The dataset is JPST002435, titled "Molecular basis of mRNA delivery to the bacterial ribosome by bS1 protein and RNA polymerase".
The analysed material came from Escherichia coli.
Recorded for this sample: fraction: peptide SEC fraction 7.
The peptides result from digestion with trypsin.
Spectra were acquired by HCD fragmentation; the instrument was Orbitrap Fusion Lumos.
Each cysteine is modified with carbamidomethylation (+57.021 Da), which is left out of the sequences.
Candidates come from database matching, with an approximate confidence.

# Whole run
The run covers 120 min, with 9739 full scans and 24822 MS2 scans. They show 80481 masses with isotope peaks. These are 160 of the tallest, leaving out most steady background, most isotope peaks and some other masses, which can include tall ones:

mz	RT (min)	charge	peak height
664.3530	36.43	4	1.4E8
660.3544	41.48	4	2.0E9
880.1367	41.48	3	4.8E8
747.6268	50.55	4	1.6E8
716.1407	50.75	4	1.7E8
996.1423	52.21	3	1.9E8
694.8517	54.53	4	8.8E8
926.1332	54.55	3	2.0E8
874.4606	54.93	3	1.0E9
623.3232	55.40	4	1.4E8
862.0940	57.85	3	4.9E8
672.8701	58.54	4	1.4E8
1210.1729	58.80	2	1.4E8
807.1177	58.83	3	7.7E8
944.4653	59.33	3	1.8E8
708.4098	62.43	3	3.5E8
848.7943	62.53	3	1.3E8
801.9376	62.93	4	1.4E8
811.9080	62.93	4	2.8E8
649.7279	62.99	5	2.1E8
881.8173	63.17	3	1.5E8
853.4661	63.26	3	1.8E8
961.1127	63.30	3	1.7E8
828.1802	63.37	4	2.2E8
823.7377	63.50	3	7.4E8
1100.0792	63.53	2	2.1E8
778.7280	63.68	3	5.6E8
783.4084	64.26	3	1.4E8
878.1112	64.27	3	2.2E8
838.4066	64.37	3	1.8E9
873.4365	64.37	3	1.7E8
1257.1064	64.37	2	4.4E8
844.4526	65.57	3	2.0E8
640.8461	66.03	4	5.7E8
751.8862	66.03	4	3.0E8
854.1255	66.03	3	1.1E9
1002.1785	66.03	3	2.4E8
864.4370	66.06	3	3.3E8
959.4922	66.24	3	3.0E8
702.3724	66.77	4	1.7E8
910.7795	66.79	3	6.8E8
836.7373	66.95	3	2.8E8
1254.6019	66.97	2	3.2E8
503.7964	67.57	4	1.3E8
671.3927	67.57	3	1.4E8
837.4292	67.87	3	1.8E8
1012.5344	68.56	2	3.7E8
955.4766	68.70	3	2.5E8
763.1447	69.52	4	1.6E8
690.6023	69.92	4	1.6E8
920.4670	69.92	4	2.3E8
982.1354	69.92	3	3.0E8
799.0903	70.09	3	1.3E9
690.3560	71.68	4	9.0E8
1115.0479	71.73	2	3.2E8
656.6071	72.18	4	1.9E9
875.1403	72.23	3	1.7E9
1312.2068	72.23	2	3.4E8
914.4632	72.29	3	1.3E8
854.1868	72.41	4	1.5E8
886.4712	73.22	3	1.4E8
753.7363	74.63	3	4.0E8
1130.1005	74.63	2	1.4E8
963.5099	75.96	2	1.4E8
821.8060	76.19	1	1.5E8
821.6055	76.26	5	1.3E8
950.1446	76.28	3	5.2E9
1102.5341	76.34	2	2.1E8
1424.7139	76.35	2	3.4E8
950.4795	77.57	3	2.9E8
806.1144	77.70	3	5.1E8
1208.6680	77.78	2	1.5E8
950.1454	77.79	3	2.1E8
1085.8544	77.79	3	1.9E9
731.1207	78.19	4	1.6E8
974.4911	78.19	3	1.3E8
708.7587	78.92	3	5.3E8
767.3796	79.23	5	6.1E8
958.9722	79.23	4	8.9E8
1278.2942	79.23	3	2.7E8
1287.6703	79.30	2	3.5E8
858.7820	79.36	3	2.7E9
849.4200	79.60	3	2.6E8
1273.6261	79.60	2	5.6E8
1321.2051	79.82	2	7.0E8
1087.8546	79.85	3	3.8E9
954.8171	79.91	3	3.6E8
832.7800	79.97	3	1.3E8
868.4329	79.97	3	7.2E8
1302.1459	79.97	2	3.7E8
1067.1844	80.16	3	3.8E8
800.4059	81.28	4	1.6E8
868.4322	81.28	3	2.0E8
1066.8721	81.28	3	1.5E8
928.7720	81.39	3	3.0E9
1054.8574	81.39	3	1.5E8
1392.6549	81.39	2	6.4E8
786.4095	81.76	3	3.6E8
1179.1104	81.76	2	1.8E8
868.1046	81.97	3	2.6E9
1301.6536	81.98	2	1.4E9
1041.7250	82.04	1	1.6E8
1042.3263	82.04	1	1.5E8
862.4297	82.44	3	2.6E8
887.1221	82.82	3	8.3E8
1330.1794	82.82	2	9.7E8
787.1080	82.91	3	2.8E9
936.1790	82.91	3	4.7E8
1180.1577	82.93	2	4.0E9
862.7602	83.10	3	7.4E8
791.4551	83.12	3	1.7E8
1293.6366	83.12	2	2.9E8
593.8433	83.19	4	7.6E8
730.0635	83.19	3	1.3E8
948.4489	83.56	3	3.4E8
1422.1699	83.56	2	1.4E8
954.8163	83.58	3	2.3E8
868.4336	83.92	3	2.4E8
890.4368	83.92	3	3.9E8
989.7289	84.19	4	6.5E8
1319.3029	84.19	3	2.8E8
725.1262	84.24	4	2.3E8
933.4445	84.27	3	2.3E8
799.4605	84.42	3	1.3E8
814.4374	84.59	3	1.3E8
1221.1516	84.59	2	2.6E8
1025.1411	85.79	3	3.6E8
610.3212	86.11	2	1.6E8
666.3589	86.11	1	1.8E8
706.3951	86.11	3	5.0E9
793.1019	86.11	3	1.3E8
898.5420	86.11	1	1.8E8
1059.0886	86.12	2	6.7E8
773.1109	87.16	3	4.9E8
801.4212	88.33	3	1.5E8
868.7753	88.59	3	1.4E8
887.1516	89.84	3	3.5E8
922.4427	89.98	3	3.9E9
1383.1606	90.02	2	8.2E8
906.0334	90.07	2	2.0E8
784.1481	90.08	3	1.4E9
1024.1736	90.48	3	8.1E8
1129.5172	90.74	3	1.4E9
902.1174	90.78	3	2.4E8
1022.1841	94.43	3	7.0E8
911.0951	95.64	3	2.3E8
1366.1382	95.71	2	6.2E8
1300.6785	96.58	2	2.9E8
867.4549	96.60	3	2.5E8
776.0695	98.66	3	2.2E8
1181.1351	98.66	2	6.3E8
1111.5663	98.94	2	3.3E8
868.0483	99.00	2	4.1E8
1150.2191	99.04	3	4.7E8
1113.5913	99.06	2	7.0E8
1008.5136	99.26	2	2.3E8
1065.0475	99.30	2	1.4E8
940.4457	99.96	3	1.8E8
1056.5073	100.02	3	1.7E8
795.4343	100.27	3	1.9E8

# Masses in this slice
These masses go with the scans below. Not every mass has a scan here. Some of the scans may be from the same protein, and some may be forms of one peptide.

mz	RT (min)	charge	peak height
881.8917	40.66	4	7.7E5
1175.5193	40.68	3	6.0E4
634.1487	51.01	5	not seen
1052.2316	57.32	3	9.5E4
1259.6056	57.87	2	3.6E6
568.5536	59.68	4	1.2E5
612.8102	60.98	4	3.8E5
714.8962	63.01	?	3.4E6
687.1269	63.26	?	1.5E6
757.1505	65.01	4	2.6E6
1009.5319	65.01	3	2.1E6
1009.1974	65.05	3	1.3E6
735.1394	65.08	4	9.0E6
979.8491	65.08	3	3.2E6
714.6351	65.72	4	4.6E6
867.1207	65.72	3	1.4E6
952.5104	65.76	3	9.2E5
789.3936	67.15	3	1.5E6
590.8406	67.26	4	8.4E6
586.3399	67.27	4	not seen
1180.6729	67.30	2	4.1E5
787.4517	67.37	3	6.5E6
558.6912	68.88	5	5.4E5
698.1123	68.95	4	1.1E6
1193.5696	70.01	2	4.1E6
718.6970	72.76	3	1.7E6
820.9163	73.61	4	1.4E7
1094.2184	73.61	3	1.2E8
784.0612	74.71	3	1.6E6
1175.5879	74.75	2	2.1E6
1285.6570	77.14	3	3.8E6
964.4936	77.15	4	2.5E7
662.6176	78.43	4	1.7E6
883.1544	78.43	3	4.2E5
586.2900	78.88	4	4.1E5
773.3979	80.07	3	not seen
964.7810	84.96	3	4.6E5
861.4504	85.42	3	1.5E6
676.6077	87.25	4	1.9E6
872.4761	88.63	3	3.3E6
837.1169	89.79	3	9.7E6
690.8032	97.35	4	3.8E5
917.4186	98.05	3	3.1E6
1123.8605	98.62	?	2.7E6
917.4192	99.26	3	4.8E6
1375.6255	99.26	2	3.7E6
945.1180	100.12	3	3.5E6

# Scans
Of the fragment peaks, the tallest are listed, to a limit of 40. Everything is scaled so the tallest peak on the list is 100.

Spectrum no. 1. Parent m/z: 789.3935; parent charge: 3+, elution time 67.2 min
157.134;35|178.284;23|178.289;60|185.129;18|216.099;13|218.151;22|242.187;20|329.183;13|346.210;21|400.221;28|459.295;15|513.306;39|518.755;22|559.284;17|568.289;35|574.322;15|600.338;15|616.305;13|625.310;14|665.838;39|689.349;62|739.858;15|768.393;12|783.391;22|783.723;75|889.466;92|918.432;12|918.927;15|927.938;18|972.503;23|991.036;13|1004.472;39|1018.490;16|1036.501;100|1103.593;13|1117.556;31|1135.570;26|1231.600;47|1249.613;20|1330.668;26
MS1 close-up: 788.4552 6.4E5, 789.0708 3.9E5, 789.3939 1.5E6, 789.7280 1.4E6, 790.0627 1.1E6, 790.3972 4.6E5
Fragment matches: y2 at 218.151, y3 at 346.210, y4 at 459.295, y5 at 574.322, y6 at 689.349, y8 at 889.466, y9 at 1036.501, y9^2 at 518.755, y10 at 1135.570, y10^2 at 568.289, y11 at 1249.613, y11^2 at 625.310, b2 at 185.129, b4 at 400.221, b5 at 513.306, b6 at 600.338, b9 at 1004.472, b10 at 1117.556, b11 at 1231.600, b12 at 1330.668, y3-NH3 at 329.183, y9-CH4SO at 972.503, y9-H2O at 1018.490, y10-H2O^2 at 559.284, y11-H2O^2 at 616.305, y16-H2O^2 at 918.432, y16-NH3^2 at 918.927, a2 at 157.134, parent-H2O^3 at 783.391, parent-NH3^3 at 783.723, int(SQ) at 216.099
Peptide matches: {"LASQLSGW[+31.9898]ELNVM[+15.9949]TVDDLQAK": 0.70}
Protein: Transcription termination/antitermination protein NusA (nusA, P0AFF8), if the peptide is right

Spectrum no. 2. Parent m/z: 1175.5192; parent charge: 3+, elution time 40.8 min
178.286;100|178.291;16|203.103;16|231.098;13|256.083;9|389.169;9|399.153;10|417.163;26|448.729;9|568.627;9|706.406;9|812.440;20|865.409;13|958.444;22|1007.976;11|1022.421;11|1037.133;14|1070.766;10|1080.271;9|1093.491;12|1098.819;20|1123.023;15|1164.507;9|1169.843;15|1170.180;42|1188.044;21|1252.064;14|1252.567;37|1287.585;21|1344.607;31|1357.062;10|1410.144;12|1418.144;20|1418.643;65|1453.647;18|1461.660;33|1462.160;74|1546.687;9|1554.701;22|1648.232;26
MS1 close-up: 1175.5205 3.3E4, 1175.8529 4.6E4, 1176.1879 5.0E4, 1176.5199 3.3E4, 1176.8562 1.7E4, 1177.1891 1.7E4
Fragment matches: y7 at 812.440, y15^2 at 865.409, y17^2 at 958.444, y18^2 at 1007.976, y20^2 at 1123.023, y22^2 at 1252.064, y23^2 at 1287.585, y24^2 at 1344.607, y25^2 at 1418.144, y26^2 at 1461.660, y27^2 at 1554.701, y29^3 at 1098.819, b2 at 231.098, b4 at 417.163, b9 at 1022.421, b24^2 at 1357.062, b4-H2O at 399.153, a2 at 203.103, a4 at 389.169, parent-NH3^3 at 1169.843, parent-NH3^3 isotope at 1170.180, y22^2 isotope at 1252.567, y25^2 isotope at 1418.643, y26^2 isotope at 1462.160
Peptide matches: {"TEGEWSFNAEETEVADSEENKNTDQHLATSR": 0.90}
Protein: Type I restriction enzyme EcoKI methylase subunit (hsdM, P08957)

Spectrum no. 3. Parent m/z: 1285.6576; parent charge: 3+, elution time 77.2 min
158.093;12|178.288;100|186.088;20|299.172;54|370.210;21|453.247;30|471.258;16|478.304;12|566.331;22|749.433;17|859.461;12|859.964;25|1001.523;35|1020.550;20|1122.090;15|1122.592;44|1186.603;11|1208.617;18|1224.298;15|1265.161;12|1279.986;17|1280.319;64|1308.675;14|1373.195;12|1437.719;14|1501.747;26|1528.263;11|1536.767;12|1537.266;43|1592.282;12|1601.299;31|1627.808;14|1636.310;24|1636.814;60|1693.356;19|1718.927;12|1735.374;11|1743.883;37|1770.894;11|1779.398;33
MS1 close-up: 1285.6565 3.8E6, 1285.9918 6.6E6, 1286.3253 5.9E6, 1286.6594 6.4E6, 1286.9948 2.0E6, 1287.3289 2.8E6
Fragment matches: y4 at 478.304, y6 at 749.433, y9 at 1020.550, y15^2 at 859.461, y20^2 at 1122.090, y28^2 at 1536.767, y30^2 at 1636.310, b2 at 186.088, b3 at 299.172, b4 at 370.210, b5 at 471.258, y28-NH3^2 at 1528.263, y29-NH3^2 at 1592.282, y30-NH3^2 at 1627.808, b5-H2O at 453.247, b6-H2O at 566.331, b28-H2O^2 at 1437.719, a2 at 158.093, parent-NH3^3 at 1279.986, parent-NH3^3 isotope at 1280.319, y30^2 isotope at 1636.814
Peptide matches: {"NALATIAQAQEESLGDNKPADDLLNLEGVDRDLAFK": 0.90}
Protein: Transcription termination/antitermination protein NusA (nusA, P0AFF8)

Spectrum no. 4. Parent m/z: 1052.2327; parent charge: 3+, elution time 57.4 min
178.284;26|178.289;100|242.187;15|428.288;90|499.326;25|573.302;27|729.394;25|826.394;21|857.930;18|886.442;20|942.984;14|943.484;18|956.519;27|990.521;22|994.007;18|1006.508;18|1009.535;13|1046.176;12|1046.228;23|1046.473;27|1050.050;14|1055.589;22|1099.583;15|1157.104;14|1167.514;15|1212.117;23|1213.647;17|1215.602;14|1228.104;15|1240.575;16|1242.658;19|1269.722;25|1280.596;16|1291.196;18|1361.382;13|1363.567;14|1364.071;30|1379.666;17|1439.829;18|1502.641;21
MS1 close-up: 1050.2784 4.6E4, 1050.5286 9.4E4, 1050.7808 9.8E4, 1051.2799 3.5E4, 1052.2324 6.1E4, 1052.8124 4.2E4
Fragment matches: y6 at 573.302, y8 at 729.394, y10 at 956.519, y11 at 1055.589, y13 at 1269.722, y15 at 1439.829, b10 at 1242.658, b15^2 at 857.930, b16^2 at 886.442, b17^2 at 942.984, b19^2 at 1050.050, b20^2 at 1099.583, b24^2 at 1291.196, parent-NH3^3 at 1046.228, b17^2 isotope at 943.484
Peptide matches: {"KHQMPAWHLITADGQGITLVNIGVGPSNAK at M+1": 0.90}
Protein: AMP nucleosidase (amn, P0AE13)

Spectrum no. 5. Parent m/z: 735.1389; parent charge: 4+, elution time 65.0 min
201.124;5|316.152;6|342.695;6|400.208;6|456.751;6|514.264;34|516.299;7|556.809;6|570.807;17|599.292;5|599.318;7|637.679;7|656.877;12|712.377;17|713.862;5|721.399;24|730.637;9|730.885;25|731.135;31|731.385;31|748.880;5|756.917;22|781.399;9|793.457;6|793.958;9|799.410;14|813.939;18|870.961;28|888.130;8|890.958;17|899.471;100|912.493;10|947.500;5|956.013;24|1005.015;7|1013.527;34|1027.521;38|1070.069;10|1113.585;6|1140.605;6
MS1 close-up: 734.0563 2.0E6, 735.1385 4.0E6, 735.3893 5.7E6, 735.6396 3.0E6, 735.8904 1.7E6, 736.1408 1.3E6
Fragment matches: y4 at 516.299, y11^2 at 656.877, y12^2 at 721.399, y13^2 at 756.917, y14^2 at 813.939, y15^2 at 870.961, y16^2 at 899.471, y17^2 at 956.013, y17^3 at 637.679, y18^2 at 1013.527, y19^2 at 1070.069, y20^2 at 1113.585, b5 at 599.292, b6 at 712.377, b7 at 799.410, b7^2 at 400.208, b8 at 912.493, b8^2 at 456.751, b9 at 1027.521, b9^2 at 514.264, b10 at 1140.605, b10^2 at 570.807, b11^2 at 599.318, b14^2 at 748.880, y16-NH3^2 at 890.958, y17-NH3^2 at 947.500, y18-NH3^2 at 1005.015, b7-H2O at 781.399, parent-H2O^4 at 730.637, parent-NH3^4 at 730.885, int(IS) at 201.124, int(SLD) at 316.152, parent-NH3^4 isotope at 731.135, parent-NH3^4 2nd isotope at 731.385
Peptide matches: {"VNRDNISLDLGNNAEAVILREDMLPR": 0.90}
Protein: Transcription termination/antitermination protein NusA (nusA, P0AFF8)

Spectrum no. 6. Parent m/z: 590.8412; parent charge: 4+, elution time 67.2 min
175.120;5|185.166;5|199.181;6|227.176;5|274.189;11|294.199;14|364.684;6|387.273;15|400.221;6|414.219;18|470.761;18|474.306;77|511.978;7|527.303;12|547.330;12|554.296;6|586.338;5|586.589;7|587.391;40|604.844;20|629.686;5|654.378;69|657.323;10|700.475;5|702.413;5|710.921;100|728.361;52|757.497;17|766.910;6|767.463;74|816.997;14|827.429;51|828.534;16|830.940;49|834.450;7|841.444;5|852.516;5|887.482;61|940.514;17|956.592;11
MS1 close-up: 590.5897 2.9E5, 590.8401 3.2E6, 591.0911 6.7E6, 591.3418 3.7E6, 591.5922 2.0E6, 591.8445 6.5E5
Fragment matches: y1 at 175.120, y2 at 274.189, y3 at 387.273, y4 at 474.306, y5 at 587.391, y5^2 at 294.199, y6 at 700.475, y7 at 757.497, y8 at 828.534, y9 at 956.592, y10^2 at 547.330, y11^2 at 604.844, y12^2 at 654.378, y13^2 at 710.921, y14^2 at 767.463, y14^3 at 511.978, y15^2 at 816.997, y16^2 at 852.516, b6 at 657.323, b7 at 728.361, b7^2 at 364.684, b8 at 827.429, b8^2 at 414.219, b9 at 940.514, b9^2 at 470.761, b10^2 at 527.303, b14^2 at 766.910, b16^2 at 830.940, b16^3 at 554.296, b17^2 at 887.482, b18^3 at 629.686, y13-NH3^2 at 702.413, parent-H2O^4 at 586.338, parent-NH3^4 at 586.589, int(LL-CO) at 199.181, int(LL) at 227.176
Peptide matches: {"LDKNDAAVLLVDHQAGLLSLVR": 0.99}
Protein: Probable hydrolase YcaC (ycaC, P21367)

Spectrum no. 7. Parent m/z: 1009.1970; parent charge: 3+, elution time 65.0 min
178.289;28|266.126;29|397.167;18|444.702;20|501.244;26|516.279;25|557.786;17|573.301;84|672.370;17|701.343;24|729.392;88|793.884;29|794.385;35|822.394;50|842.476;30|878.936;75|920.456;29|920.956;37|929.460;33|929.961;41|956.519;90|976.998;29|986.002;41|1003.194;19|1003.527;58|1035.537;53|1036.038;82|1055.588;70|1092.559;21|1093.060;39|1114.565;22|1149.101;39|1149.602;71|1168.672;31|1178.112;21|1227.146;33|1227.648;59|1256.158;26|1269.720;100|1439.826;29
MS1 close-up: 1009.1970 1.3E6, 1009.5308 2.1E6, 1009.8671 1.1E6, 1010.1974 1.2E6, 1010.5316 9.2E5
Fragment matches: y5 at 516.279, y6 at 573.301, y7 at 672.370, y8 at 729.392, y9 at 842.476, y10 at 956.519, y11 at 1055.588, y12 at 1168.672, y13 at 1269.720, y15 at 1439.826, b2 at 266.126, b3 at 397.167, b7^2 at 444.702, b8^2 at 501.244, b9 at 1114.565, b9^2 at 557.786, b12^2 at 701.343, b14^2 at 793.884, b15^2 at 822.394, b16^2 at 878.936, b17^2 at 929.460, b18^2 at 986.002, b19^2 at 1035.537, b20^2 at 1092.559, b21^2 at 1149.101, b23^2 at 1227.146, b17-H2O^2 at 920.456, b17-NH3^2 at 920.956, b18-H2O^2 at 976.998, parent-H2O^3 at 1003.194, parent-NH3^3 at 1003.527, b14^2 isotope at 794.385, b17^2 isotope at 929.961, b19^2 isotope at 1036.038, b20^2 isotope at 1093.060, b21^2 isotope at 1149.602, b23^2 isotope at 1227.648
Peptide matches: {"HQMPAWHLITADGQGITLVNIGVGPSNAK": 0.99}
Protein: AMP nucleosidase (amn, P0AE13)

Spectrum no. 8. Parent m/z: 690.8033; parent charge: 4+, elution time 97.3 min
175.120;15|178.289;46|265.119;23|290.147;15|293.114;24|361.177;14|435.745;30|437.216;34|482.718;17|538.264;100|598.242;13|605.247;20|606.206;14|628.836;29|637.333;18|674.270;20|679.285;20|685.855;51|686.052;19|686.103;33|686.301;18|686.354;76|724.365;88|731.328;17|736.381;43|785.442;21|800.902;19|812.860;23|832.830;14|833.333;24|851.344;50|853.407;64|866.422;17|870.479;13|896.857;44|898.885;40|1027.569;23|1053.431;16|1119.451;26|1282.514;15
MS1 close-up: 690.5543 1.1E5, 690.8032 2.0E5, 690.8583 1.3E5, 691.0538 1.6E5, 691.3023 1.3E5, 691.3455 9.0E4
Fragment matches: y1 at 175.120, y2 at 290.147, y3 at 437.216, y4 at 538.264, y5 at 637.333, y6 at 724.365, y7 at 853.407, y12^2 at 731.328, y13^2 at 812.860, y15^2 at 898.885, b2 at 293.114, b7 at 851.344, b5-H2O at 606.206, b7-H2O at 833.333, b10-NH3 at 1119.451, b11-NH3 at 1282.514, a2 at 265.119, parent-H2O^4 at 686.301
Peptide matches: {"YEDESLNLGDYVEDQIESVTFDR with an aluminium ion in place of three protons (+23.958 Da) (unlocalised)": 0.90}
Protein: Transcription termination/antitermination protein NusA (nusA, P0AFF8)

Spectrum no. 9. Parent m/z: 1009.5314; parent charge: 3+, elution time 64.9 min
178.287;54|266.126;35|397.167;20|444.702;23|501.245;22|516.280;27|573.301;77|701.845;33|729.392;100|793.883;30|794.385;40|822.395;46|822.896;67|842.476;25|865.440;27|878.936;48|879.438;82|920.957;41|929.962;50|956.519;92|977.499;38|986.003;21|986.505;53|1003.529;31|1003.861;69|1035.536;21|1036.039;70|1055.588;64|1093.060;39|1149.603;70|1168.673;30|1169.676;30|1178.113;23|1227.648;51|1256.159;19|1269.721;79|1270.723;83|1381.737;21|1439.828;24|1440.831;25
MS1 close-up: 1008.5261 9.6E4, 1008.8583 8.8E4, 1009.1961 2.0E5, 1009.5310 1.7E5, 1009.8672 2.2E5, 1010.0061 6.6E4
Fragment matches: y5 at 516.280, y6 at 573.301, y8 at 729.392, y9 at 842.476, y10 at 956.519, y11 at 1055.588, y12 at 1168.673, y13 at 1269.721, y15 at 1439.828, b2 at 266.126, b3 at 397.167, b7^2 at 444.702, b8^2 at 501.245, b14^2 at 793.883, b15^2 at 822.395, b16^2 at 878.936, b18^2 at 986.003, b19^2 at 1035.536, parent-NH3^3 at 1003.529, b14^2 isotope at 794.385, b15^2 isotope at 822.896, b16^2 isotope at 879.438, b18^2 isotope at 986.505, parent-NH3^3 isotope at 1003.861, b19^2 isotope at 1036.039, y12 isotope at 1169.676, y13 isotope at 1270.723, y15 isotope at 1440.831
Peptide matches: {"HQMPAWHLITADGQGITLVNIGVGPSNAK at M+1": 0.90}
Protein: AMP nucleosidase (amn, P0AE13)

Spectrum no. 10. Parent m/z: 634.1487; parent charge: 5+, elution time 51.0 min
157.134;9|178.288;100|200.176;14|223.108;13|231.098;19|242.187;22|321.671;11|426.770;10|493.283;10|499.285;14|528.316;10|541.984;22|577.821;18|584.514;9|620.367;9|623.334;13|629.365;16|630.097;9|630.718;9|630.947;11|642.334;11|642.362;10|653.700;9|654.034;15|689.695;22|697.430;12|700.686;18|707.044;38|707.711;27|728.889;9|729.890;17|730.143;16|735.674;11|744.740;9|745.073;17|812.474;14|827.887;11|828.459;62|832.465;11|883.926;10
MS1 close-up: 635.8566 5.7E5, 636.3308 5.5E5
Fragment matches: none made
Peptide matches: unidentified

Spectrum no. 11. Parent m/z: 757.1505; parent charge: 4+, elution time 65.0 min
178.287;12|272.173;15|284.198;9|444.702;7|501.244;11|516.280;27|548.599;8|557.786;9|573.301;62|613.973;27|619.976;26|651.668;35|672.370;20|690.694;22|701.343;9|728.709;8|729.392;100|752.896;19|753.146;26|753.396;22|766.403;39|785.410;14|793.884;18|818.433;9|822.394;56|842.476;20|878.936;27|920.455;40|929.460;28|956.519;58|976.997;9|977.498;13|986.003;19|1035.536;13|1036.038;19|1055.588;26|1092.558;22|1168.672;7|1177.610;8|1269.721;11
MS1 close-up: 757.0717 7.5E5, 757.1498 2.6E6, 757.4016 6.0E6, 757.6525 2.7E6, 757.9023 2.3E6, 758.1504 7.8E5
Same neutral mass as scan 7, at another charge and at about the same time. Shared peaks include that scan's y6, y7, y8, y9, y10, y11, y12 and y13.
Fragment matches: y5 at 516.280, y6 at 573.301, y7 at 672.370, y8 at 729.392, y9 at 842.476, y10 at 956.519, y11 at 1055.588, y12 at 1168.672, y13 at 1269.721, b7^2 at 444.702, b8^2 at 501.244, b9^2 at 557.786, b12^2 at 701.343, b14^2 at 793.884, b15^2 at 822.394, b15^3 at 548.599, b16^2 at 878.936, b17^2 at 929.460, b17^3 at 619.976, b18^2 at 986.003, b19^2 at 1035.536, b19^3 at 690.694, b20^2 at 1092.558, b20^3 at 728.709, b21^3 at 766.403, b22^2 at 1177.610, b22^3 at 785.410, b23^3 at 818.433, b17-H2O^2 at 920.455, b18-H2O^2 at 976.997, b18-NH3^2 at 977.498, parent-NH3^4 at 752.896, parent-NH3^4 isotope at 753.146, parent-NH3^4 2nd isotope at 753.396, b19^2 isotope at 1036.038
Peptide matches: {"HQMPAWHLITADGQGITLVNIGVGPSNAK": 0.99}
Protein: AMP nucleosidase (amn, P0AE13)

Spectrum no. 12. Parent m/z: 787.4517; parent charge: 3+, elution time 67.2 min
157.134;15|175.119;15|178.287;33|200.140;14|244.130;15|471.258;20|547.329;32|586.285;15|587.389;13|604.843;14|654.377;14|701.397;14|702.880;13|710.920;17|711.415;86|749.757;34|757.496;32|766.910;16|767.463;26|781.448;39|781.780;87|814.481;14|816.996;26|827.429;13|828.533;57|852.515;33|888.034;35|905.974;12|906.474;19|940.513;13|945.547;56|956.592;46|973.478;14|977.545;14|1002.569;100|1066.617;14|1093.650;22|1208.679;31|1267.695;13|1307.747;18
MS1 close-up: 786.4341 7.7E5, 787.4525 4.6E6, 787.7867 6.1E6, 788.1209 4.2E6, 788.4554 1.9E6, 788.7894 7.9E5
Same neutral mass as scan 6, in a different charge state and at about the same time. Shared peaks include that scan's y9, y10^2, y11^2, y12^2, y13^2, y14^2, y15^2 and y16^2.
Fragment matches: y1 at 175.119, y5 at 587.389, y7 at 757.496, y8 at 828.533, y9 at 956.592, y10 at 1093.650, y10^2 at 547.329, y11 at 1208.679, y11^2 at 604.843, y12 at 1307.747, y12^2 at 654.377, y13^2 at 710.920, y14^2 at 767.463, y15^2 at 816.996, y16^2 at 852.515, y17^2 at 888.034, y18^2 at 945.547, y19^2 at 1002.569, y20^2 at 1066.617, y20^3 at 711.415, y21^3 at 749.757, b4 at 471.258, b5 at 586.285, b8 at 827.429, b9 at 940.513, b12 at 1267.695, b13^2 at 702.880, b14^2 at 766.910, parent-H2O^3 at 781.448, parent-NH3^3 at 781.780, int(DK) at 244.130
Peptide matches: {"LDKNDAAVLLVDHQAGLLSLVR": 0.99}
Protein: Probable hydrolase YcaC (ycaC, P21367)

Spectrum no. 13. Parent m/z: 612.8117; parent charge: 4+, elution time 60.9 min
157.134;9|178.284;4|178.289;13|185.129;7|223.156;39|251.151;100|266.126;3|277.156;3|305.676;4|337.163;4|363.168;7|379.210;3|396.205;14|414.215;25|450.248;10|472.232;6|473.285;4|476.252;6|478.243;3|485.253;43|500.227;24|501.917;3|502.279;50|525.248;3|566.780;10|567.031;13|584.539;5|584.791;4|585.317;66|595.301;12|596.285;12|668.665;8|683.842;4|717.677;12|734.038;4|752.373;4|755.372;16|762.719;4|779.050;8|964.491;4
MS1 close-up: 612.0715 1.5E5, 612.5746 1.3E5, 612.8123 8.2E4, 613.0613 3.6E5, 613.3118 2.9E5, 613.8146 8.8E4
Fragment matches: y5 at 473.285, y6^2 at 305.676, y13^2 at 683.842, y14^2 at 752.373, y14^3 at 501.917, y18^3 at 668.665, y19^3 at 717.677, y20^3 at 755.372, y20^4 at 566.780, y21^3 at 779.050, y21^4 at 584.539, b2 at 185.129, a2 at 157.134, y20^4 isotope at 567.031, y21^4 isotope at 584.791
Peptide matches: {"LALM[+15.9949]NCLLHDIEGNLDHGGAIR": 0.90}
Protein: Type I restriction enzyme EcoKI methylase subunit (hsdM, P08957)

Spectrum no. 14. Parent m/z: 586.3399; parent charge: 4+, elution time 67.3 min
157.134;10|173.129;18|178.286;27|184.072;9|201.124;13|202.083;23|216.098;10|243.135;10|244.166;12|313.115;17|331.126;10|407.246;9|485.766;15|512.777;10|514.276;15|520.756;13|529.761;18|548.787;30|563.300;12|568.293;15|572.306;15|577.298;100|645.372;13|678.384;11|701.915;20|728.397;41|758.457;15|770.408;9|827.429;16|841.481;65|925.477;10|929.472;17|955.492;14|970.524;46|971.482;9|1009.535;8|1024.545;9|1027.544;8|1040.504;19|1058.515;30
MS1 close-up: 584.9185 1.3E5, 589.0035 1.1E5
Fragment matches: y12^2 at 645.372, y13^2 at 701.915, y14^2 at 758.457, b8 at 827.429, a2 at 201.124
Peptide matches: {"LDKNDAAVLLVDHQAGLLS[-18.0106]LVR": 0.15, "LDKNDAAVLLVD[-18.0106]HQAGLLSLVR": 0.15}
Positional isomers that this scan does not fully resolve.
Protein: Probable hydrolase YcaC (ycaC, P21367), if the peptide is right

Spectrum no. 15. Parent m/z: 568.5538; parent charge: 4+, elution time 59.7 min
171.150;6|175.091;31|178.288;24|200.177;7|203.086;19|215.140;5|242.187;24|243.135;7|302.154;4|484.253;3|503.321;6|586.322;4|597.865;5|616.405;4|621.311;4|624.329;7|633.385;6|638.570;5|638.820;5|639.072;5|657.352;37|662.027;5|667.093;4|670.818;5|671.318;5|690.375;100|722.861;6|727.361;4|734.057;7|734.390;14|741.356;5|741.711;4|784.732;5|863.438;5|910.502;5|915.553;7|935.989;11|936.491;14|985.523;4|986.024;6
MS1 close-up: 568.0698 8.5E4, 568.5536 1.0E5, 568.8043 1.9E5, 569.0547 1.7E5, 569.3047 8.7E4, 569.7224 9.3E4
Fragment matches: y5 at 503.321, y6 at 616.405, y9 at 915.553, y16^2 at 935.989, y16^3 at 624.329, y17^2 at 985.523, y17^3 at 657.352, y18^3 at 690.375, y19^3 at 734.057, b2 at 203.086, b3 at 302.154, a2 at 175.091, int(IT) at 215.140, int(EI) at 243.135, y19^3 isotope at 734.390, y16^2 isotope at 936.491, y17^2 isotope at 986.024
Peptide matches: {"AMVVDQFREHE[+14.0157]GEIITGVVK": 0.10, "AMVVDQFRE[+14.0157]HEGEIITGVVK": 0.10, "AMVVDQFR[+14.0157]EHEGEIITGVVK": 0.05, "AMVVD[+14.0157]QFREHEGEIITGVVK": 0.05}
Positional isomers that this scan does not fully resolve.
Protein: Transcription termination/antitermination protein NusA (nusA, P0AFF8), if the peptide is right

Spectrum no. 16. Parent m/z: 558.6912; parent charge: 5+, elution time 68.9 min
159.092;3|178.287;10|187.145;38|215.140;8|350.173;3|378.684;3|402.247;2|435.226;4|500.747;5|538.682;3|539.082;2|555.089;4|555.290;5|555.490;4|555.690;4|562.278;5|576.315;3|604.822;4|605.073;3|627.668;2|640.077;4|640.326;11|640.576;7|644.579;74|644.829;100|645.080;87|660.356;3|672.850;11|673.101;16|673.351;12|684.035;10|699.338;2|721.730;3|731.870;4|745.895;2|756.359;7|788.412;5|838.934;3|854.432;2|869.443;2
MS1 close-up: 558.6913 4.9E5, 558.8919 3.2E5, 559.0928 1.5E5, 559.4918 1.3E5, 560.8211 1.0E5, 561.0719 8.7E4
Fragment matches: y4 at 402.247, y5 at 562.278, y6 at 699.338, y6^2 at 350.173, y7 at 756.359, y7^2 at 378.684, y8 at 869.443, y8^2 at 435.226, y9^2 at 500.747, y17^3 at 660.356, y18^3 at 684.035, y19^3 at 721.730, b2 at 215.140, b13^2 at 745.895, b14^2 at 838.934, a2 at 187.145, parent-H2O^5 at 555.089, parent-NH3^5 at 555.290, Imm-W at 159.092, parent-NH3^5 isotope at 555.490, parent-NH3^5 2nd isotope at 555.690
Peptide matches: {"TICDHLAVLRPDVWLMIGHCGGLR": 0.99}
Protein: AMP nucleosidase (amn, P0AE13)

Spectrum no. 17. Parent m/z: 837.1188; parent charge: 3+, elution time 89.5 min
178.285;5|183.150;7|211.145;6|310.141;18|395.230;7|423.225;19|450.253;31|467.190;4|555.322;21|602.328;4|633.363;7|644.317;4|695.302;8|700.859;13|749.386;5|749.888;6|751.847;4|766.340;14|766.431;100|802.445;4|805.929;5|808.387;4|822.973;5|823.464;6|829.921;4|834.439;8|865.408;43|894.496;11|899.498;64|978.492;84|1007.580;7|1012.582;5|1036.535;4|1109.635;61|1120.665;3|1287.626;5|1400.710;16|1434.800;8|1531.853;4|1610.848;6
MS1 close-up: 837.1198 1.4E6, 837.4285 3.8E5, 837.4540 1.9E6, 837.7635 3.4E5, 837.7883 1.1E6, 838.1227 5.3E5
Fragment matches: y5 at 602.328, y7 at 802.445, y8 at 899.498, y8^2 at 450.253, y9 at 1012.582, y10 at 1109.635, y10^2 at 555.322, y13 at 1434.800, y14 at 1531.853, y14^2 at 766.431, y15^2 at 822.973, b4 at 467.190, b6 at 695.302, b7 at 766.340, b8 at 865.408, b9 at 978.492, b12 at 1287.626, b12^2 at 644.317, b13 at 1400.710, b13^2 at 700.859, b14^2 at 749.386, b15 at 1610.848, b15^2 at 805.929, int(LP-CO) at 183.150, int(LP) at 211.145, int(PPD) at 310.141, int(PIPS) at 395.230, int(LPPD) at 423.225, int(PPDIPI) at 633.363, b14^2 isotope at 749.888
Peptide matches: {"DDHVLDAVLPPDIPIPSIAEVQR": 0.99}
Protein: AMP nucleosidase (amn, P0AE13)

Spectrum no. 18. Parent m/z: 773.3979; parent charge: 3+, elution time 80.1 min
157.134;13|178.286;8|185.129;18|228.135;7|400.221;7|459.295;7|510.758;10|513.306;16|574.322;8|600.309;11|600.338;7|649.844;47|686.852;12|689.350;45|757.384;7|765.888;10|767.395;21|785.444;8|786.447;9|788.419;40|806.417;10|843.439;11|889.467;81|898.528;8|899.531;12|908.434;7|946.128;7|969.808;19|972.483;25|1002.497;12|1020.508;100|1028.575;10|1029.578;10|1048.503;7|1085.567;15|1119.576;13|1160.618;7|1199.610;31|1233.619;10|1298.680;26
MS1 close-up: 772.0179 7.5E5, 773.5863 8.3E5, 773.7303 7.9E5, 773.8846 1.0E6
Fragment matches: y4 at 459.295, y5 at 574.322, y6 at 689.350, y7 at 788.419, y8 at 889.467, y9 at 1020.508, y9^2 at 510.758, y10 at 1119.576, y11 at 1233.619, b2 at 185.129, b4 at 400.221, b5 at 513.306, b6 at 600.338, b8 at 843.439, b9 at 972.483, b10 at 1085.567, b11 at 1199.610, b12 at 1298.680, y9-H2O at 1002.497, a2 at 157.134, parent-H2O^3 at 767.395, int(LN) at 228.135
Peptide matches: {"LASQLSGWELNVMTVDDLQAK": 0.99}
Protein: Transcription termination/antitermination protein NusA (nusA, P0AFF8)

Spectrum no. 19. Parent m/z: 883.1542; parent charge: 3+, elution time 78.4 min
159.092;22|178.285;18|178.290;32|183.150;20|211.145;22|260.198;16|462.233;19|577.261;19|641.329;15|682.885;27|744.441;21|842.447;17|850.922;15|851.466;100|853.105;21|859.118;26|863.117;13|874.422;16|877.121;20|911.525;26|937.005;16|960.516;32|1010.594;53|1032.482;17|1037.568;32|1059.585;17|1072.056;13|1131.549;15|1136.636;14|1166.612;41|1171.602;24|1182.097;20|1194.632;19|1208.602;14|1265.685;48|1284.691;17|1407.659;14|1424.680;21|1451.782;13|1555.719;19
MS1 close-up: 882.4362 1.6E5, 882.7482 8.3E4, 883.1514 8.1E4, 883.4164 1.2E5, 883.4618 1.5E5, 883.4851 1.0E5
Fragment matches: y2 at 260.198, y5 at 641.329, y7 at 851.466, y9 at 1037.568, y10 at 1166.612, y11 at 1265.685, y12^2 at 682.885, y13 at 1451.782, b9 at 911.525, b10 at 1010.594, b22^2 at 1194.632, int(PI-CO) at 183.150, int(PI) at 211.145, Imm-W at 159.092
Peptide matches: {"KAIIEDAGLVWSVVESVPIHEDIK": 0.90}
Protein: Mannonate dehydratase (uxuA, P24215)

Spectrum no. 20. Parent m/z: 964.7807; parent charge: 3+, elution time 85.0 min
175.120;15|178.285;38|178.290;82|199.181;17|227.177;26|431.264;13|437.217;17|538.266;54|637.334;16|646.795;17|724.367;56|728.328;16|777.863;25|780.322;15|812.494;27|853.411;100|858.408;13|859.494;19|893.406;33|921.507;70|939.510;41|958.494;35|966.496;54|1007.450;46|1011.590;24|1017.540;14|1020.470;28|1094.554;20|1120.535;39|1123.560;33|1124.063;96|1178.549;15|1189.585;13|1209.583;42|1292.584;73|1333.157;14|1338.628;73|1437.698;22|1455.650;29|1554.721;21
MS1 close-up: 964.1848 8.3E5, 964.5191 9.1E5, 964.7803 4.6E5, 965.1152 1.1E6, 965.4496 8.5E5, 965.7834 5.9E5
Relative to scan 8, the neutral mass is about 132.14 Da heavier. Recurring here: that scan's y1, y3, y4, y5, y6 and y7.
Fragment matches: y1 at 175.120, y3 at 437.217, y4 at 538.266, y5 at 637.334, y6 at 724.367, y7 at 853.411, y8 at 966.496, y9 at 1094.554, y10 at 1209.583, y11 at 1338.628, y12 at 1437.698, b6 at 780.322, b7 at 893.406, b8 at 1007.450, b9 at 1120.535, b11 at 1292.584, b11^2 at 646.795, b12 at 1455.650, b12^2 at 728.328, b13 at 1554.721, b13^2 at 777.863, b17^2 at 1020.470
Peptide matches: {"RYEDESLNLGDYVEDQIESVTFDR": 0.99}
Protein: Transcription termination/antitermination protein NusA (nusA, P0AFF8)

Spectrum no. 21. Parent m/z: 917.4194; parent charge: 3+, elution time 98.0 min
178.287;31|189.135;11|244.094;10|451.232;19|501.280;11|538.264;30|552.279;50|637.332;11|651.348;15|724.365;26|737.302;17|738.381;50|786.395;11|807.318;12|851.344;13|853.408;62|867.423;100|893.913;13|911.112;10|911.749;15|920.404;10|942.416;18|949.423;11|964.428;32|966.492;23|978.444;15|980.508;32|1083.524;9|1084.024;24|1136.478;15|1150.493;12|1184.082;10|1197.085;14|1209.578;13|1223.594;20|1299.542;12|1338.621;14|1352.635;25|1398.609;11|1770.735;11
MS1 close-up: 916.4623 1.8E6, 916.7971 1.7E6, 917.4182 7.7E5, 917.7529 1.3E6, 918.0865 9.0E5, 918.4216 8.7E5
Fragment matches: y1 at 189.135, y3 at 451.232, y4 at 552.279, y5 at 651.348, y6 at 738.381, y7 at 867.423, y8 at 980.508, y10 at 1223.594, y11 at 1352.635, y15^2 at 893.913, b6 at 737.302, b7 at 851.344, b8 at 964.428, b10 at 1136.478, b11 at 1299.542, b12 at 1398.609, b15 at 1770.735, parent-NH3^3 at 911.749, int(DQ) at 244.094
Peptide matches: {"YEDESLNLGDYVEDQIESVTFDR[+14.0157]": 0.70, "YEDESLNLGDYVEDQIESVTFD[+14.0157]R": 0.20}
Positional isomers that this scan does not fully resolve.
Protein: Transcription termination/antitermination protein NusA (nusA, P0AFF8)

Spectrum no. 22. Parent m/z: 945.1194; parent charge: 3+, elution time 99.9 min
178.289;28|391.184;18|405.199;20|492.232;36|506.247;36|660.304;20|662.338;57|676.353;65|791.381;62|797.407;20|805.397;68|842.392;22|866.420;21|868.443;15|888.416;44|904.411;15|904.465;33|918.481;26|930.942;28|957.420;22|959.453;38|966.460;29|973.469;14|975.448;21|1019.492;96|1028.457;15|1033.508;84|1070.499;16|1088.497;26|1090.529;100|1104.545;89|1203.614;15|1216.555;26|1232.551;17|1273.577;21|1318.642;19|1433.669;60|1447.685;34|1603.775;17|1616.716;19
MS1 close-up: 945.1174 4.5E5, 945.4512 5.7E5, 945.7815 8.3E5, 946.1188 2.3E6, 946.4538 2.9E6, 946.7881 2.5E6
Fragment matches: y3 at 391.184, y4 at 492.232, y6 at 662.338, y7 at 791.381, y8 at 904.465, y9 at 1019.492, y10 at 1090.529, y11 at 1203.614, y12 at 1318.642, y13 at 1447.685, y18^2 at 973.469, b6 at 660.304, b8 at 888.416, b9 at 959.453, b10 at 1088.497, b11 at 1216.555, b12 at 1273.577
Peptide matches: {"GVCTLEDLAEQGID[+14.0157]DLADIEGLTDEK": 0.60, "GVCTLEDLAE[+14.0157]QGIDDLADIEGLTDEK": 0.10}
Positional isomers that this scan does not fully resolve.
Protein: Transcription termination/antitermination protein NusA (nusA, P0AFF8), if the peptide is right

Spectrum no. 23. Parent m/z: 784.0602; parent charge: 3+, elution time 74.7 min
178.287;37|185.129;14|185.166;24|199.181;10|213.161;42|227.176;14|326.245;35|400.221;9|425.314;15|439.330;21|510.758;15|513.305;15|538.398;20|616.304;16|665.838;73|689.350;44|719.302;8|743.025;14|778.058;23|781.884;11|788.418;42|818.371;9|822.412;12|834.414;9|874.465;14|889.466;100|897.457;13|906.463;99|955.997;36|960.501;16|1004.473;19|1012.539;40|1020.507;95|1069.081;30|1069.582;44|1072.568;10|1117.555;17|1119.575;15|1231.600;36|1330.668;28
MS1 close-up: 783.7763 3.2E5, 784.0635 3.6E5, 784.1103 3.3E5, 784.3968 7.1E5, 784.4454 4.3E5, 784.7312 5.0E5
Relative to scan 18, this peptide measures about 31.99 Da heavier. Shared peaks include scan 18's b4, b5, y6, y7, y8, y9, y9^2 and y10. Shifted by that mass: that scan's b9 to 1004.473, b10 to 1117.555, b11 to 1231.600, b12 to 1330.668.
Fragment matches: y6 at 689.350, y7 at 788.418, y8 at 889.466, y9 at 1020.507, y9^2 at 510.758, y10 at 1119.575, b2 at 185.129, b4 at 400.221, b5 at 513.305, b9 at 1004.473, b10 at 1117.555, b11 at 1231.600, b12 at 1330.668, parent-H2O^3 at 778.058
Peptide matches: {"LASQLSGW[+31.9898]ELNVMTVDDLQAK": 0.85}
Protein: Transcription termination/antitermination protein NusA (nusA, P0AFF8)

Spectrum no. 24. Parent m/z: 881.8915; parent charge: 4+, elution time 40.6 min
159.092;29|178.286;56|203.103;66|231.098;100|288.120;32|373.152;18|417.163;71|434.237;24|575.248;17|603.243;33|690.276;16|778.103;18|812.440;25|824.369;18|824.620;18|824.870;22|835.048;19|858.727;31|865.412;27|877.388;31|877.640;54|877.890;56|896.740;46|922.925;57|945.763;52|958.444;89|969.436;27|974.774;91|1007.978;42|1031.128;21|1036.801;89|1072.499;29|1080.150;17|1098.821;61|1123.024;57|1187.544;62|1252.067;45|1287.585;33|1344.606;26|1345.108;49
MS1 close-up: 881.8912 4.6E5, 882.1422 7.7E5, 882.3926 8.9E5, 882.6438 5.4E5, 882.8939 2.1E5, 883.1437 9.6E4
Same neutral mass as scan 2, at another charge and at about the same time. The peaks in common include that scan's y15^2, y17^2, y18^2, y20^2, y22^2, y23^2, y24^2 and y29^3.
Fragment matches: y4 at 434.237, y7 at 812.440, y15^2 at 865.412, y16^2 at 922.925, y17^2 at 958.444, y18^2 at 1007.978, y19^2 at 1072.499, y20^2 at 1123.024, y21^2 at 1187.544, y22^2 at 1252.067, y22^3 at 835.048, y23^2 at 1287.585, y23^3 at 858.727, y24^2 at 1344.606, y24^3 at 896.740, y25^3 at 945.763, y26^3 at 974.774, y27^3 at 1036.801, y29^3 at 1098.821, y29^4 at 824.369, b2 at 231.098, b3 at 288.120, b4 at 417.163, b5 at 603.243, b6 at 690.276, a2 at 203.103, a5 at 575.248, parent-H2O^4 at 877.388, parent-NH3^4 at 877.640, int(GEW) at 373.152, Imm-W at 159.092, y29^4 isotope at 824.620, y29^4 2nd isotope at 824.870, parent-NH3^4 isotope at 877.890, y24^2 isotope at 1345.108
Peptide matches: {"TEGEWSFNAEETEVADSEENKNTDQHLATSR": 0.99}
Protein: Type I restriction enzyme EcoKI methylase subunit (hsdM, P08957)

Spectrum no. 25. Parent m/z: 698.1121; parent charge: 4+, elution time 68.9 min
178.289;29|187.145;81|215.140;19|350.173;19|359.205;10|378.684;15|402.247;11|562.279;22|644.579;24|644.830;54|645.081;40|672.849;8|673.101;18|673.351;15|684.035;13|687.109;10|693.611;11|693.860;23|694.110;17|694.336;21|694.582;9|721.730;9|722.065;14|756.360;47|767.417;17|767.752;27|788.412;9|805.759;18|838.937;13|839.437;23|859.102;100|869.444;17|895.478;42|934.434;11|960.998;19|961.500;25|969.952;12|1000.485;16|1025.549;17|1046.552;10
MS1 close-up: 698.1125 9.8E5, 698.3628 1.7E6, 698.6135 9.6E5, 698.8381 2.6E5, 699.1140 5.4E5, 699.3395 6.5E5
The same neutral mass as scan 16, at another charge and at about the same time. Recurring here: scan 16's y4, y5, y6^2, y7, y7^2, y8, y18^3 and y19^3.
Fragment matches: y4 at 402.247, y5 at 562.279, y6^2 at 350.173, y7 at 756.360, y7^2 at 378.684, y8 at 869.444, y9 at 1000.485, y18^2 at 1025.549, y18^3 at 684.035, y19^3 at 721.730, y20^3 at 767.417, y21^3 at 805.759, y22^3 at 859.102, y22^4 at 644.579, y23^4 at 672.849, b2 at 215.140, b14^2 at 838.937, b15^2 at 895.478, b16^2 at 960.998, a2 at 187.145, parent-H2O^4 at 693.611, parent-NH3^4 at 693.860, y22^4 isotope at 644.830, y22^4 2nd isotope at 645.081, y23^4 isotope at 673.101, y23^4 2nd isotope at 673.351, parent-NH3^4 isotope at 694.110, y19^3 isotope at 722.065, y20^3 isotope at 767.752, b14^2 isotope at 839.437, b16^2 isotope at 961.500
Peptide matches: {"TICDHLAVLRPDVWLMIGHCGGLR": 0.99}
Protein: AMP nucleosidase (amn, P0AE13)

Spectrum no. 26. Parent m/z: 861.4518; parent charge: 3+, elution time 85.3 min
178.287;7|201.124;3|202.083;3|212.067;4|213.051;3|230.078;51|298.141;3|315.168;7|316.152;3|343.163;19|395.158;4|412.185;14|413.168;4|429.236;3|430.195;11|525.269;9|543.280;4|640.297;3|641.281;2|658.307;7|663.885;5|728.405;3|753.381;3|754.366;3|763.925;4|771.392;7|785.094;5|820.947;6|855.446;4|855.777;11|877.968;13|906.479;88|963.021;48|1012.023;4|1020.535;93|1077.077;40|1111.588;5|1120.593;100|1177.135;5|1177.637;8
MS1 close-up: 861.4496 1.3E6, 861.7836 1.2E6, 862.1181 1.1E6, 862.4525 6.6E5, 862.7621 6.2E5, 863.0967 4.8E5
Fragment matches: none made
Peptide matches: not identified

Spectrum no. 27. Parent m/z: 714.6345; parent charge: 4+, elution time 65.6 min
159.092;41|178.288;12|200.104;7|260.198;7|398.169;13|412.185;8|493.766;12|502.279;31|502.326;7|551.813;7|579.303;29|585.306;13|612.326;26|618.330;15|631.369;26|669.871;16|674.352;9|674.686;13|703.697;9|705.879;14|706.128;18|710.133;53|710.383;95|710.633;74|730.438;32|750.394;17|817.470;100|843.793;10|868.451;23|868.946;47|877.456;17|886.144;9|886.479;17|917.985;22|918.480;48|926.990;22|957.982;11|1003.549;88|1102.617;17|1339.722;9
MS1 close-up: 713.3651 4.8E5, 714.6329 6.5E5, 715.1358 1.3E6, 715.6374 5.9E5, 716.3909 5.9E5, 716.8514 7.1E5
Fragment matches: y2 at 260.198, y4 at 502.326, y5 at 631.369, y6 at 730.438, y7 at 817.470, y8 at 1003.549, y8^2 at 502.279, y9 at 1102.617, y9^2 at 551.813, y13^2 at 750.394, y25^3 at 886.144, b2 at 200.104, b7 at 585.306, b18^2 at 877.456, b19^2 at 926.990, b19^3 at 618.330, y8-NH3^2 at 493.766, b5-NH3 at 412.185, b14-NH3 at 1339.722, b14-H2O^2 at 669.871, b18-H2O^2 at 868.451, b18-NH3^2 at 868.946, b19-H2O^2 at 917.985, b19-NH3^2 at 918.480, parent-H2O^4 at 710.133, parent-NH3^4 at 710.383, int(PNGE) at 398.169, Imm-W at 159.092, parent-NH3^4 isotope at 710.633, y25^3 isotope at 886.479
Peptide matches: {"QAGATGVVTALHHIPNGEVWSVEEILK": 0.90}
Protein: Mannonate dehydratase (uxuA, P24215)

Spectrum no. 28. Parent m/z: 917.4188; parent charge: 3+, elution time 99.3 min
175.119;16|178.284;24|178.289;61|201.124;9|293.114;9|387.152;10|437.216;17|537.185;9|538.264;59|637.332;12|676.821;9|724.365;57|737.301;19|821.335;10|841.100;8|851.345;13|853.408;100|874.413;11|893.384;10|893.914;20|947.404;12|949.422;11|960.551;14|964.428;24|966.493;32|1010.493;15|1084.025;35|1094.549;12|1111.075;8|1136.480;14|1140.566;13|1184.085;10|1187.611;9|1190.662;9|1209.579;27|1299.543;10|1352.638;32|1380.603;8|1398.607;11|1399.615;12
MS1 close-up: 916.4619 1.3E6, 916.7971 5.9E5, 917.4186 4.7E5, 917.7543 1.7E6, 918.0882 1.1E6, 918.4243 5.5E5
Relative to scan 8, this peptide measures about 9.95 Da lighter. The peaks in common include that scan's b2, b7, y1, y3, y4, y5, y6 and y7. Moved by the same mass, divided by the ion's charge: that scan's y15^2 to 893.914.
Fragment matches: y1 at 175.119, y3 at 437.216, y4 at 538.264, y5 at 637.332, y6 at 724.365, y7 at 853.408, y8 at 966.493, y9 at 1094.549, y10 at 1209.579, y11 at 1352.638, y11^2 at 676.821, y15^2 at 893.914, b2 at 293.114, b4 at 537.185, b6 at 737.301, b7 at 851.345, b8 at 964.428, b10 at 1136.480, b11 at 1299.543, b12 at 1398.607, b8-NH3 at 947.404, b12-H2O at 1380.603, int(SL) at 201.124, int(E[+14.0157]DQ) at 387.152, b12 isotope at 1399.615
Peptide matches: {"YEDESLNLGDYVE[+14.0157]DQIESVTFDR": 0.90}
Protein: Transcription termination/antitermination protein NusA (nusA, P0AFF8)

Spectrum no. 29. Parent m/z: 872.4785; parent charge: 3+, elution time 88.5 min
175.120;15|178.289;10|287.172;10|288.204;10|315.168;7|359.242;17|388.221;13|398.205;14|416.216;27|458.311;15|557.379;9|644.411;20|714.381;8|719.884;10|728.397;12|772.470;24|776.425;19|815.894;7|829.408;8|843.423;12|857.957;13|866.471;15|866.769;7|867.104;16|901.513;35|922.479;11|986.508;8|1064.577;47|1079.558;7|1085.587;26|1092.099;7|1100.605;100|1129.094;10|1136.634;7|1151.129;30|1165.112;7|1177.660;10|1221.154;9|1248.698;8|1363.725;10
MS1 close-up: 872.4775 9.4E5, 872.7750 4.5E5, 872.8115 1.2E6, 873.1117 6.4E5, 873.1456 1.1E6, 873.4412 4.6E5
Fragment matches: y1 at 175.120, y2 at 288.204, y3 at 359.242, y4 at 458.311, y5 at 557.379, y6 at 644.411, y7 at 772.470, y8 at 901.513, y9 at 1064.577, y10 at 1177.660, y11 at 1248.698, y12 at 1363.725, y20^2 at 1100.605, y21^2 at 1151.129, b4 at 315.168, b5 at 416.216, b15^2 at 719.884, b16^2 at 776.425, b17^2 at 857.957, b18^2 at 922.479, b19^2 at 986.508, b21^2 at 1079.558, b22^2 at 1129.094, b24^2 at 1221.154, y20-NH3^2 at 1092.099, b5-H2O at 398.205, a4 at 287.172, a5 at 388.221, parent-H2O^3 at 866.471
Peptide matches: {"GSGLTPAQALDKLDALYEQSVVALR": 0.99}
Protein: AMP nucleosidase (amn, P0AE13)

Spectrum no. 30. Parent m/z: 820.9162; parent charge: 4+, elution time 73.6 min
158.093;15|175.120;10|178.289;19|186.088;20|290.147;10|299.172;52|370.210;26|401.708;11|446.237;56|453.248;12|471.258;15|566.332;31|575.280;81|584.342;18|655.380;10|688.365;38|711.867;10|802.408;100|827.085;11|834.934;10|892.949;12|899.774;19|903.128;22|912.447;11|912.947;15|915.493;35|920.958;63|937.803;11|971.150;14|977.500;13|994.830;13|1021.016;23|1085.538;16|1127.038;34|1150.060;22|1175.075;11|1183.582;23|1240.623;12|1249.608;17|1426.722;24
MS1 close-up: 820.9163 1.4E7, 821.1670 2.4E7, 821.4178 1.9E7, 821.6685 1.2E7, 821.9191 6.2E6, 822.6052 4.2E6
Compared with scan 3, this peptide measures about 574.32 Da lighter. The peaks in common include that scan's b2, b3, b4 and b5. Shifted by that mass, divided by the ion's charge: scan 3's y6 to 175.120 (y1 here), y9 to 446.237 (y4 here), y20^2 to 834.934 (y15^2 here), y28^2 to 1249.608 (y23^2 here).
Fragment matches: y1 at 175.120, y2 at 290.147, y4 at 446.237, y5 at 575.280, y6 at 688.365, y7 at 802.408, y7^2 at 401.708, y8 at 915.493, y13 at 1426.722, y15^2 at 834.934, y17^2 at 920.958, y18^2 at 977.500, y19^2 at 1021.016, y20^2 at 1085.538, y21^2 at 1150.060, y23^2 at 1249.608, y25^3 at 899.774, y27^3 at 971.150, y28^3 at 994.830, b2 at 186.088, b3 at 299.172, b4 at 370.210, b5 at 471.258, b6 at 584.342, b7 at 655.380, b12 at 1240.623, b22^2 at 1127.038, b23^2 at 1183.582, y17-NH3^2 at 912.447, b5-H2O at 453.248, b6-H2O at 566.332, b23-NH3^2 at 1175.075, a2 at 158.093, y17-NH3^2 isotope at 912.947
Peptide matches: {"NALATIAQAQEESLGDNKPADDLLNLEGVDR": 0.99}
Protein: Transcription termination/antitermination protein NusA (nusA, P0AFF8)

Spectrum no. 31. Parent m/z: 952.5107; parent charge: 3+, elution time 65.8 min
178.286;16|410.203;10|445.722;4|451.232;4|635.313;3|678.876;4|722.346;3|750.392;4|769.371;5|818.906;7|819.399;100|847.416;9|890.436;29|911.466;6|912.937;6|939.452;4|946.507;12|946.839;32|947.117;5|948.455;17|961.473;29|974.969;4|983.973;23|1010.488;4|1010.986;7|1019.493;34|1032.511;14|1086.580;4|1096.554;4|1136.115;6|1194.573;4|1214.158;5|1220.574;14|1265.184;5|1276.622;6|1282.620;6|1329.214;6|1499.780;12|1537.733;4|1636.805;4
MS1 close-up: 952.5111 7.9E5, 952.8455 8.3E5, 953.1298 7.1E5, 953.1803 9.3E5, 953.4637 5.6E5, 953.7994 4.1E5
Fragment matches: y13 at 1499.780, y13^2 at 750.392, y19^2 at 1086.580, y20^2 at 1136.115, y22^2 at 1214.158, b14^2 at 678.876, parent-H2O^3 at 946.507, parent-NH3^3 at 946.839
Peptide matches: {"QAGATGVVTALHHIPNGEVWSVEEILK": 0.60}
Protein: Mannonate dehydratase (uxuA, P24215), if the peptide is right
Likely also present: GNPTVEAEVHLEGGFVGMAAAPSGASTGSR [z=3] - y7 at 635.313, y8 at 722.346, y9 at 819.399, y10 at 890.436, y11 at 961.473, y12 at 1032.511, y14 at 1220.574, b12 at 1276.622, b15 at 1537.733, b16 at 1636.805

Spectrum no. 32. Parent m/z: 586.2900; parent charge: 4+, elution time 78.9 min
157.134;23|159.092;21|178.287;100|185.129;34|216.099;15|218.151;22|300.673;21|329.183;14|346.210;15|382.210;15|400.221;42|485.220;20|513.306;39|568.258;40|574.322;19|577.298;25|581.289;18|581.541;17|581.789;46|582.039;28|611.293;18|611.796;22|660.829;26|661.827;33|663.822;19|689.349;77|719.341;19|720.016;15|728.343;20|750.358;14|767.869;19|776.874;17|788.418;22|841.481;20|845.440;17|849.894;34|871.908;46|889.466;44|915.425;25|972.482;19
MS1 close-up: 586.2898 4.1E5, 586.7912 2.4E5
Against scan 18, the neutral mass is about 23.96 Da heavier. Shared peaks include that scan's b2, b4, b5, y5, y6, y7 and y8.
Fragment matches: y2 at 218.151, y3 at 346.210, y5 at 574.322, y6 at 689.349, y7 at 788.418, y8 at 889.466, y13^2 at 750.358, y15^2 at 871.908, y16^2 at 915.425, b2 at 185.129, b4 at 400.221, b5 at 513.306, y3-NH3 at 329.183, b4-H2O at 382.210, a2 at 157.134, parent-H2O^4 at 581.789, int(SQ) at 216.099, Imm-W at 159.092, parent-H2O^4 isotope at 582.039
Peptide matches: {"LASQLSGWELNVMTVDDLQAK and an aluminium ion in place of three protons (+23.958 Da), position not fixed by the fragments": 0.90}
Protein: Transcription termination/antitermination protein NusA (nusA, P0AFF8)

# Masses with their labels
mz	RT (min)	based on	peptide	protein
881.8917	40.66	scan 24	TEGEWSFNAEETEVADSEENKNTDQHLATSR	hsdM
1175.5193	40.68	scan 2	TEGEWSFNAEETEVADSEENKNTDQHLATSR	hsdM
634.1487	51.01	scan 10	unlabelled	-
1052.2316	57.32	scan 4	KHQMPAWHLITADGQGITLVNIGVGPSNAK at M+1	amn
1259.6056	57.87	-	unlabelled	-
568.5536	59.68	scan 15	AMVVDQFREHE[+14.0157]GEIITGVVK (only a guess)	nusA, if the peptide is right
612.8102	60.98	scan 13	LALM[+15.9949]NCLLHDIEGNLDHGGAIR	hsdM
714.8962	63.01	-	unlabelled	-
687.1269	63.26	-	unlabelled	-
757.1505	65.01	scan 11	HQMPAWHLITADGQGITLVNIGVGPSNAK	amn
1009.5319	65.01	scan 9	HQMPAWHLITADGQGITLVNIGVGPSNAK at M+1	amn
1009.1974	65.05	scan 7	HQMPAWHLITADGQGITLVNIGVGPSNAK	amn
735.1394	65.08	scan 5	VNRDNISLDLGNNAEAVILREDMLPR	nusA
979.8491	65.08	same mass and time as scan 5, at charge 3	VNRDNISLDLGNNAEAVILREDMLPR	nusA
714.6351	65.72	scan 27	QAGATGVVTALHHIPNGEVWSVEEILK	uxuA
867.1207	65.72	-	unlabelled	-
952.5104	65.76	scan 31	QAGATGVVTALHHIPNGEVWSVEEILK (uncertain)	uxuA, if the peptide is right
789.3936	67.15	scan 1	LASQLSGW[+31.9898]ELNVM[+15.9949]TVDDLQAK (uncertain)	nusA, if the peptide is right
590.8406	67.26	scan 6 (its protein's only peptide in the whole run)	LDKNDAAVLLVDHQAGLLSLVR	ycaC (rests on one peptide)
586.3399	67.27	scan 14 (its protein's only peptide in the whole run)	LDKNDAAVLLVDHQAGLLS[-18.0106]LVR (only a guess)	ycaC, if the peptide is right (rests on one peptide)
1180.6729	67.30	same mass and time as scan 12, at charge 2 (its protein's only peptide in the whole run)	LDKNDAAVLLVDHQAGLLSLVR	ycaC (rests on one peptide)
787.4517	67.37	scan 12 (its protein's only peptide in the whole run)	LDKNDAAVLLVDHQAGLLSLVR	ycaC (rests on one peptide)
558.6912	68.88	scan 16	TICDHLAVLRPDVWLMIGHCGGLR	amn
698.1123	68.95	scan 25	TICDHLAVLRPDVWLMIGHCGGLR	amn
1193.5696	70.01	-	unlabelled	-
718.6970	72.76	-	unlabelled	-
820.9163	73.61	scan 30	NALATIAQAQEESLGDNKPADDLLNLEGVDR	nusA
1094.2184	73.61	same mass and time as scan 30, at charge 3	NALATIAQAQEESLGDNKPADDLLNLEGVDR	nusA
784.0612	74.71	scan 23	LASQLSGW[+31.9898]ELNVMTVDDLQAK	nusA
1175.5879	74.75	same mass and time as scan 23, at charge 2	LASQLSGW[+31.9898]ELNVMTVDDLQAK	nusA
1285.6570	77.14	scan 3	NALATIAQAQEESLGDNKPADDLLNLEGVDRDLAFK	nusA
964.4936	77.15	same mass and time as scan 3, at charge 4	NALATIAQAQEESLGDNKPADDLLNLEGVDRDLAFK	nusA
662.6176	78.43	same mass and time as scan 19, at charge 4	KAIIEDAGLVWSVVESVPIHEDIK	uxuA
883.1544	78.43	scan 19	KAIIEDAGLVWSVVESVPIHEDIK	uxuA
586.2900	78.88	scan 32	LASQLSGWELNVMTVDDLQAK with an aluminium ion in place of three protons (+23.958 Da); the site is not settled	nusA
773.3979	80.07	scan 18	LASQLSGWELNVMTVDDLQAK	nusA
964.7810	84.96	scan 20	RYEDESLNLGDYVEDQIESVTFDR	nusA
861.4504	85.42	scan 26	unlabelled	-
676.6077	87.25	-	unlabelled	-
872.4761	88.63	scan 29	GSGLTPAQALDKLDALYEQSVVALR	amn
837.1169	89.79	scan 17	DDHVLDAVLPPDIPIPSIAEVQR	amn
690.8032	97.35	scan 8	YEDESLNLGDYVEDQIESVTFDR plus an aluminium ion in place of three protons (+23.958 Da), site not determined	nusA
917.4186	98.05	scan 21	YEDESLNLGDYVEDQIESVTFDR[+14.0157] (site uncertain)	nusA
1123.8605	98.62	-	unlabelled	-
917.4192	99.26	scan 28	YEDESLNLGDYVE[+14.0157]DQIESVTFDR	nusA
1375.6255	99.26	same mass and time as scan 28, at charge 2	YEDESLNLGDYVE[+14.0157]DQIESVTFDR	nusA
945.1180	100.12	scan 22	GVCTLEDLAEQGID[+14.0157]DLADIEGLTDEK (uncertain)	nusA, if the peptide is right

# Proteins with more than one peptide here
- Scans 2, 13 and 24: 2 peptides of Type I restriction enzyme EcoKI methylase subunit (hsdM, P08957). These scans cover residues 224-245 and 416-446 of its 529 residues.
- Scans 3, 5, 8, 18, 20, 21, 23, 28, 30 and 32: 6 peptides of Transcription termination/antitermination protein NusA (nusA, P0AFF8). These scans cover residues 81-104, 145-170, 327-347 and 412-447 of its 495 residues. Scans 1, 15 and 22 may belong here too.
- Scans 4, 7, 9, 11, 16, 17, 25 and 29: 5 peptides of AMP nucleosidase (amn, P0AE13). These scans cover residues 5-29, 257-310 and 327-349 of its 484 residues.
- Scans 19 and 27: 2 peptides of Mannonate dehydratase (uxuA, P24215). These scans cover residues 21-47 and 49-72 of its 394 residues. Scan 31 may belong here too.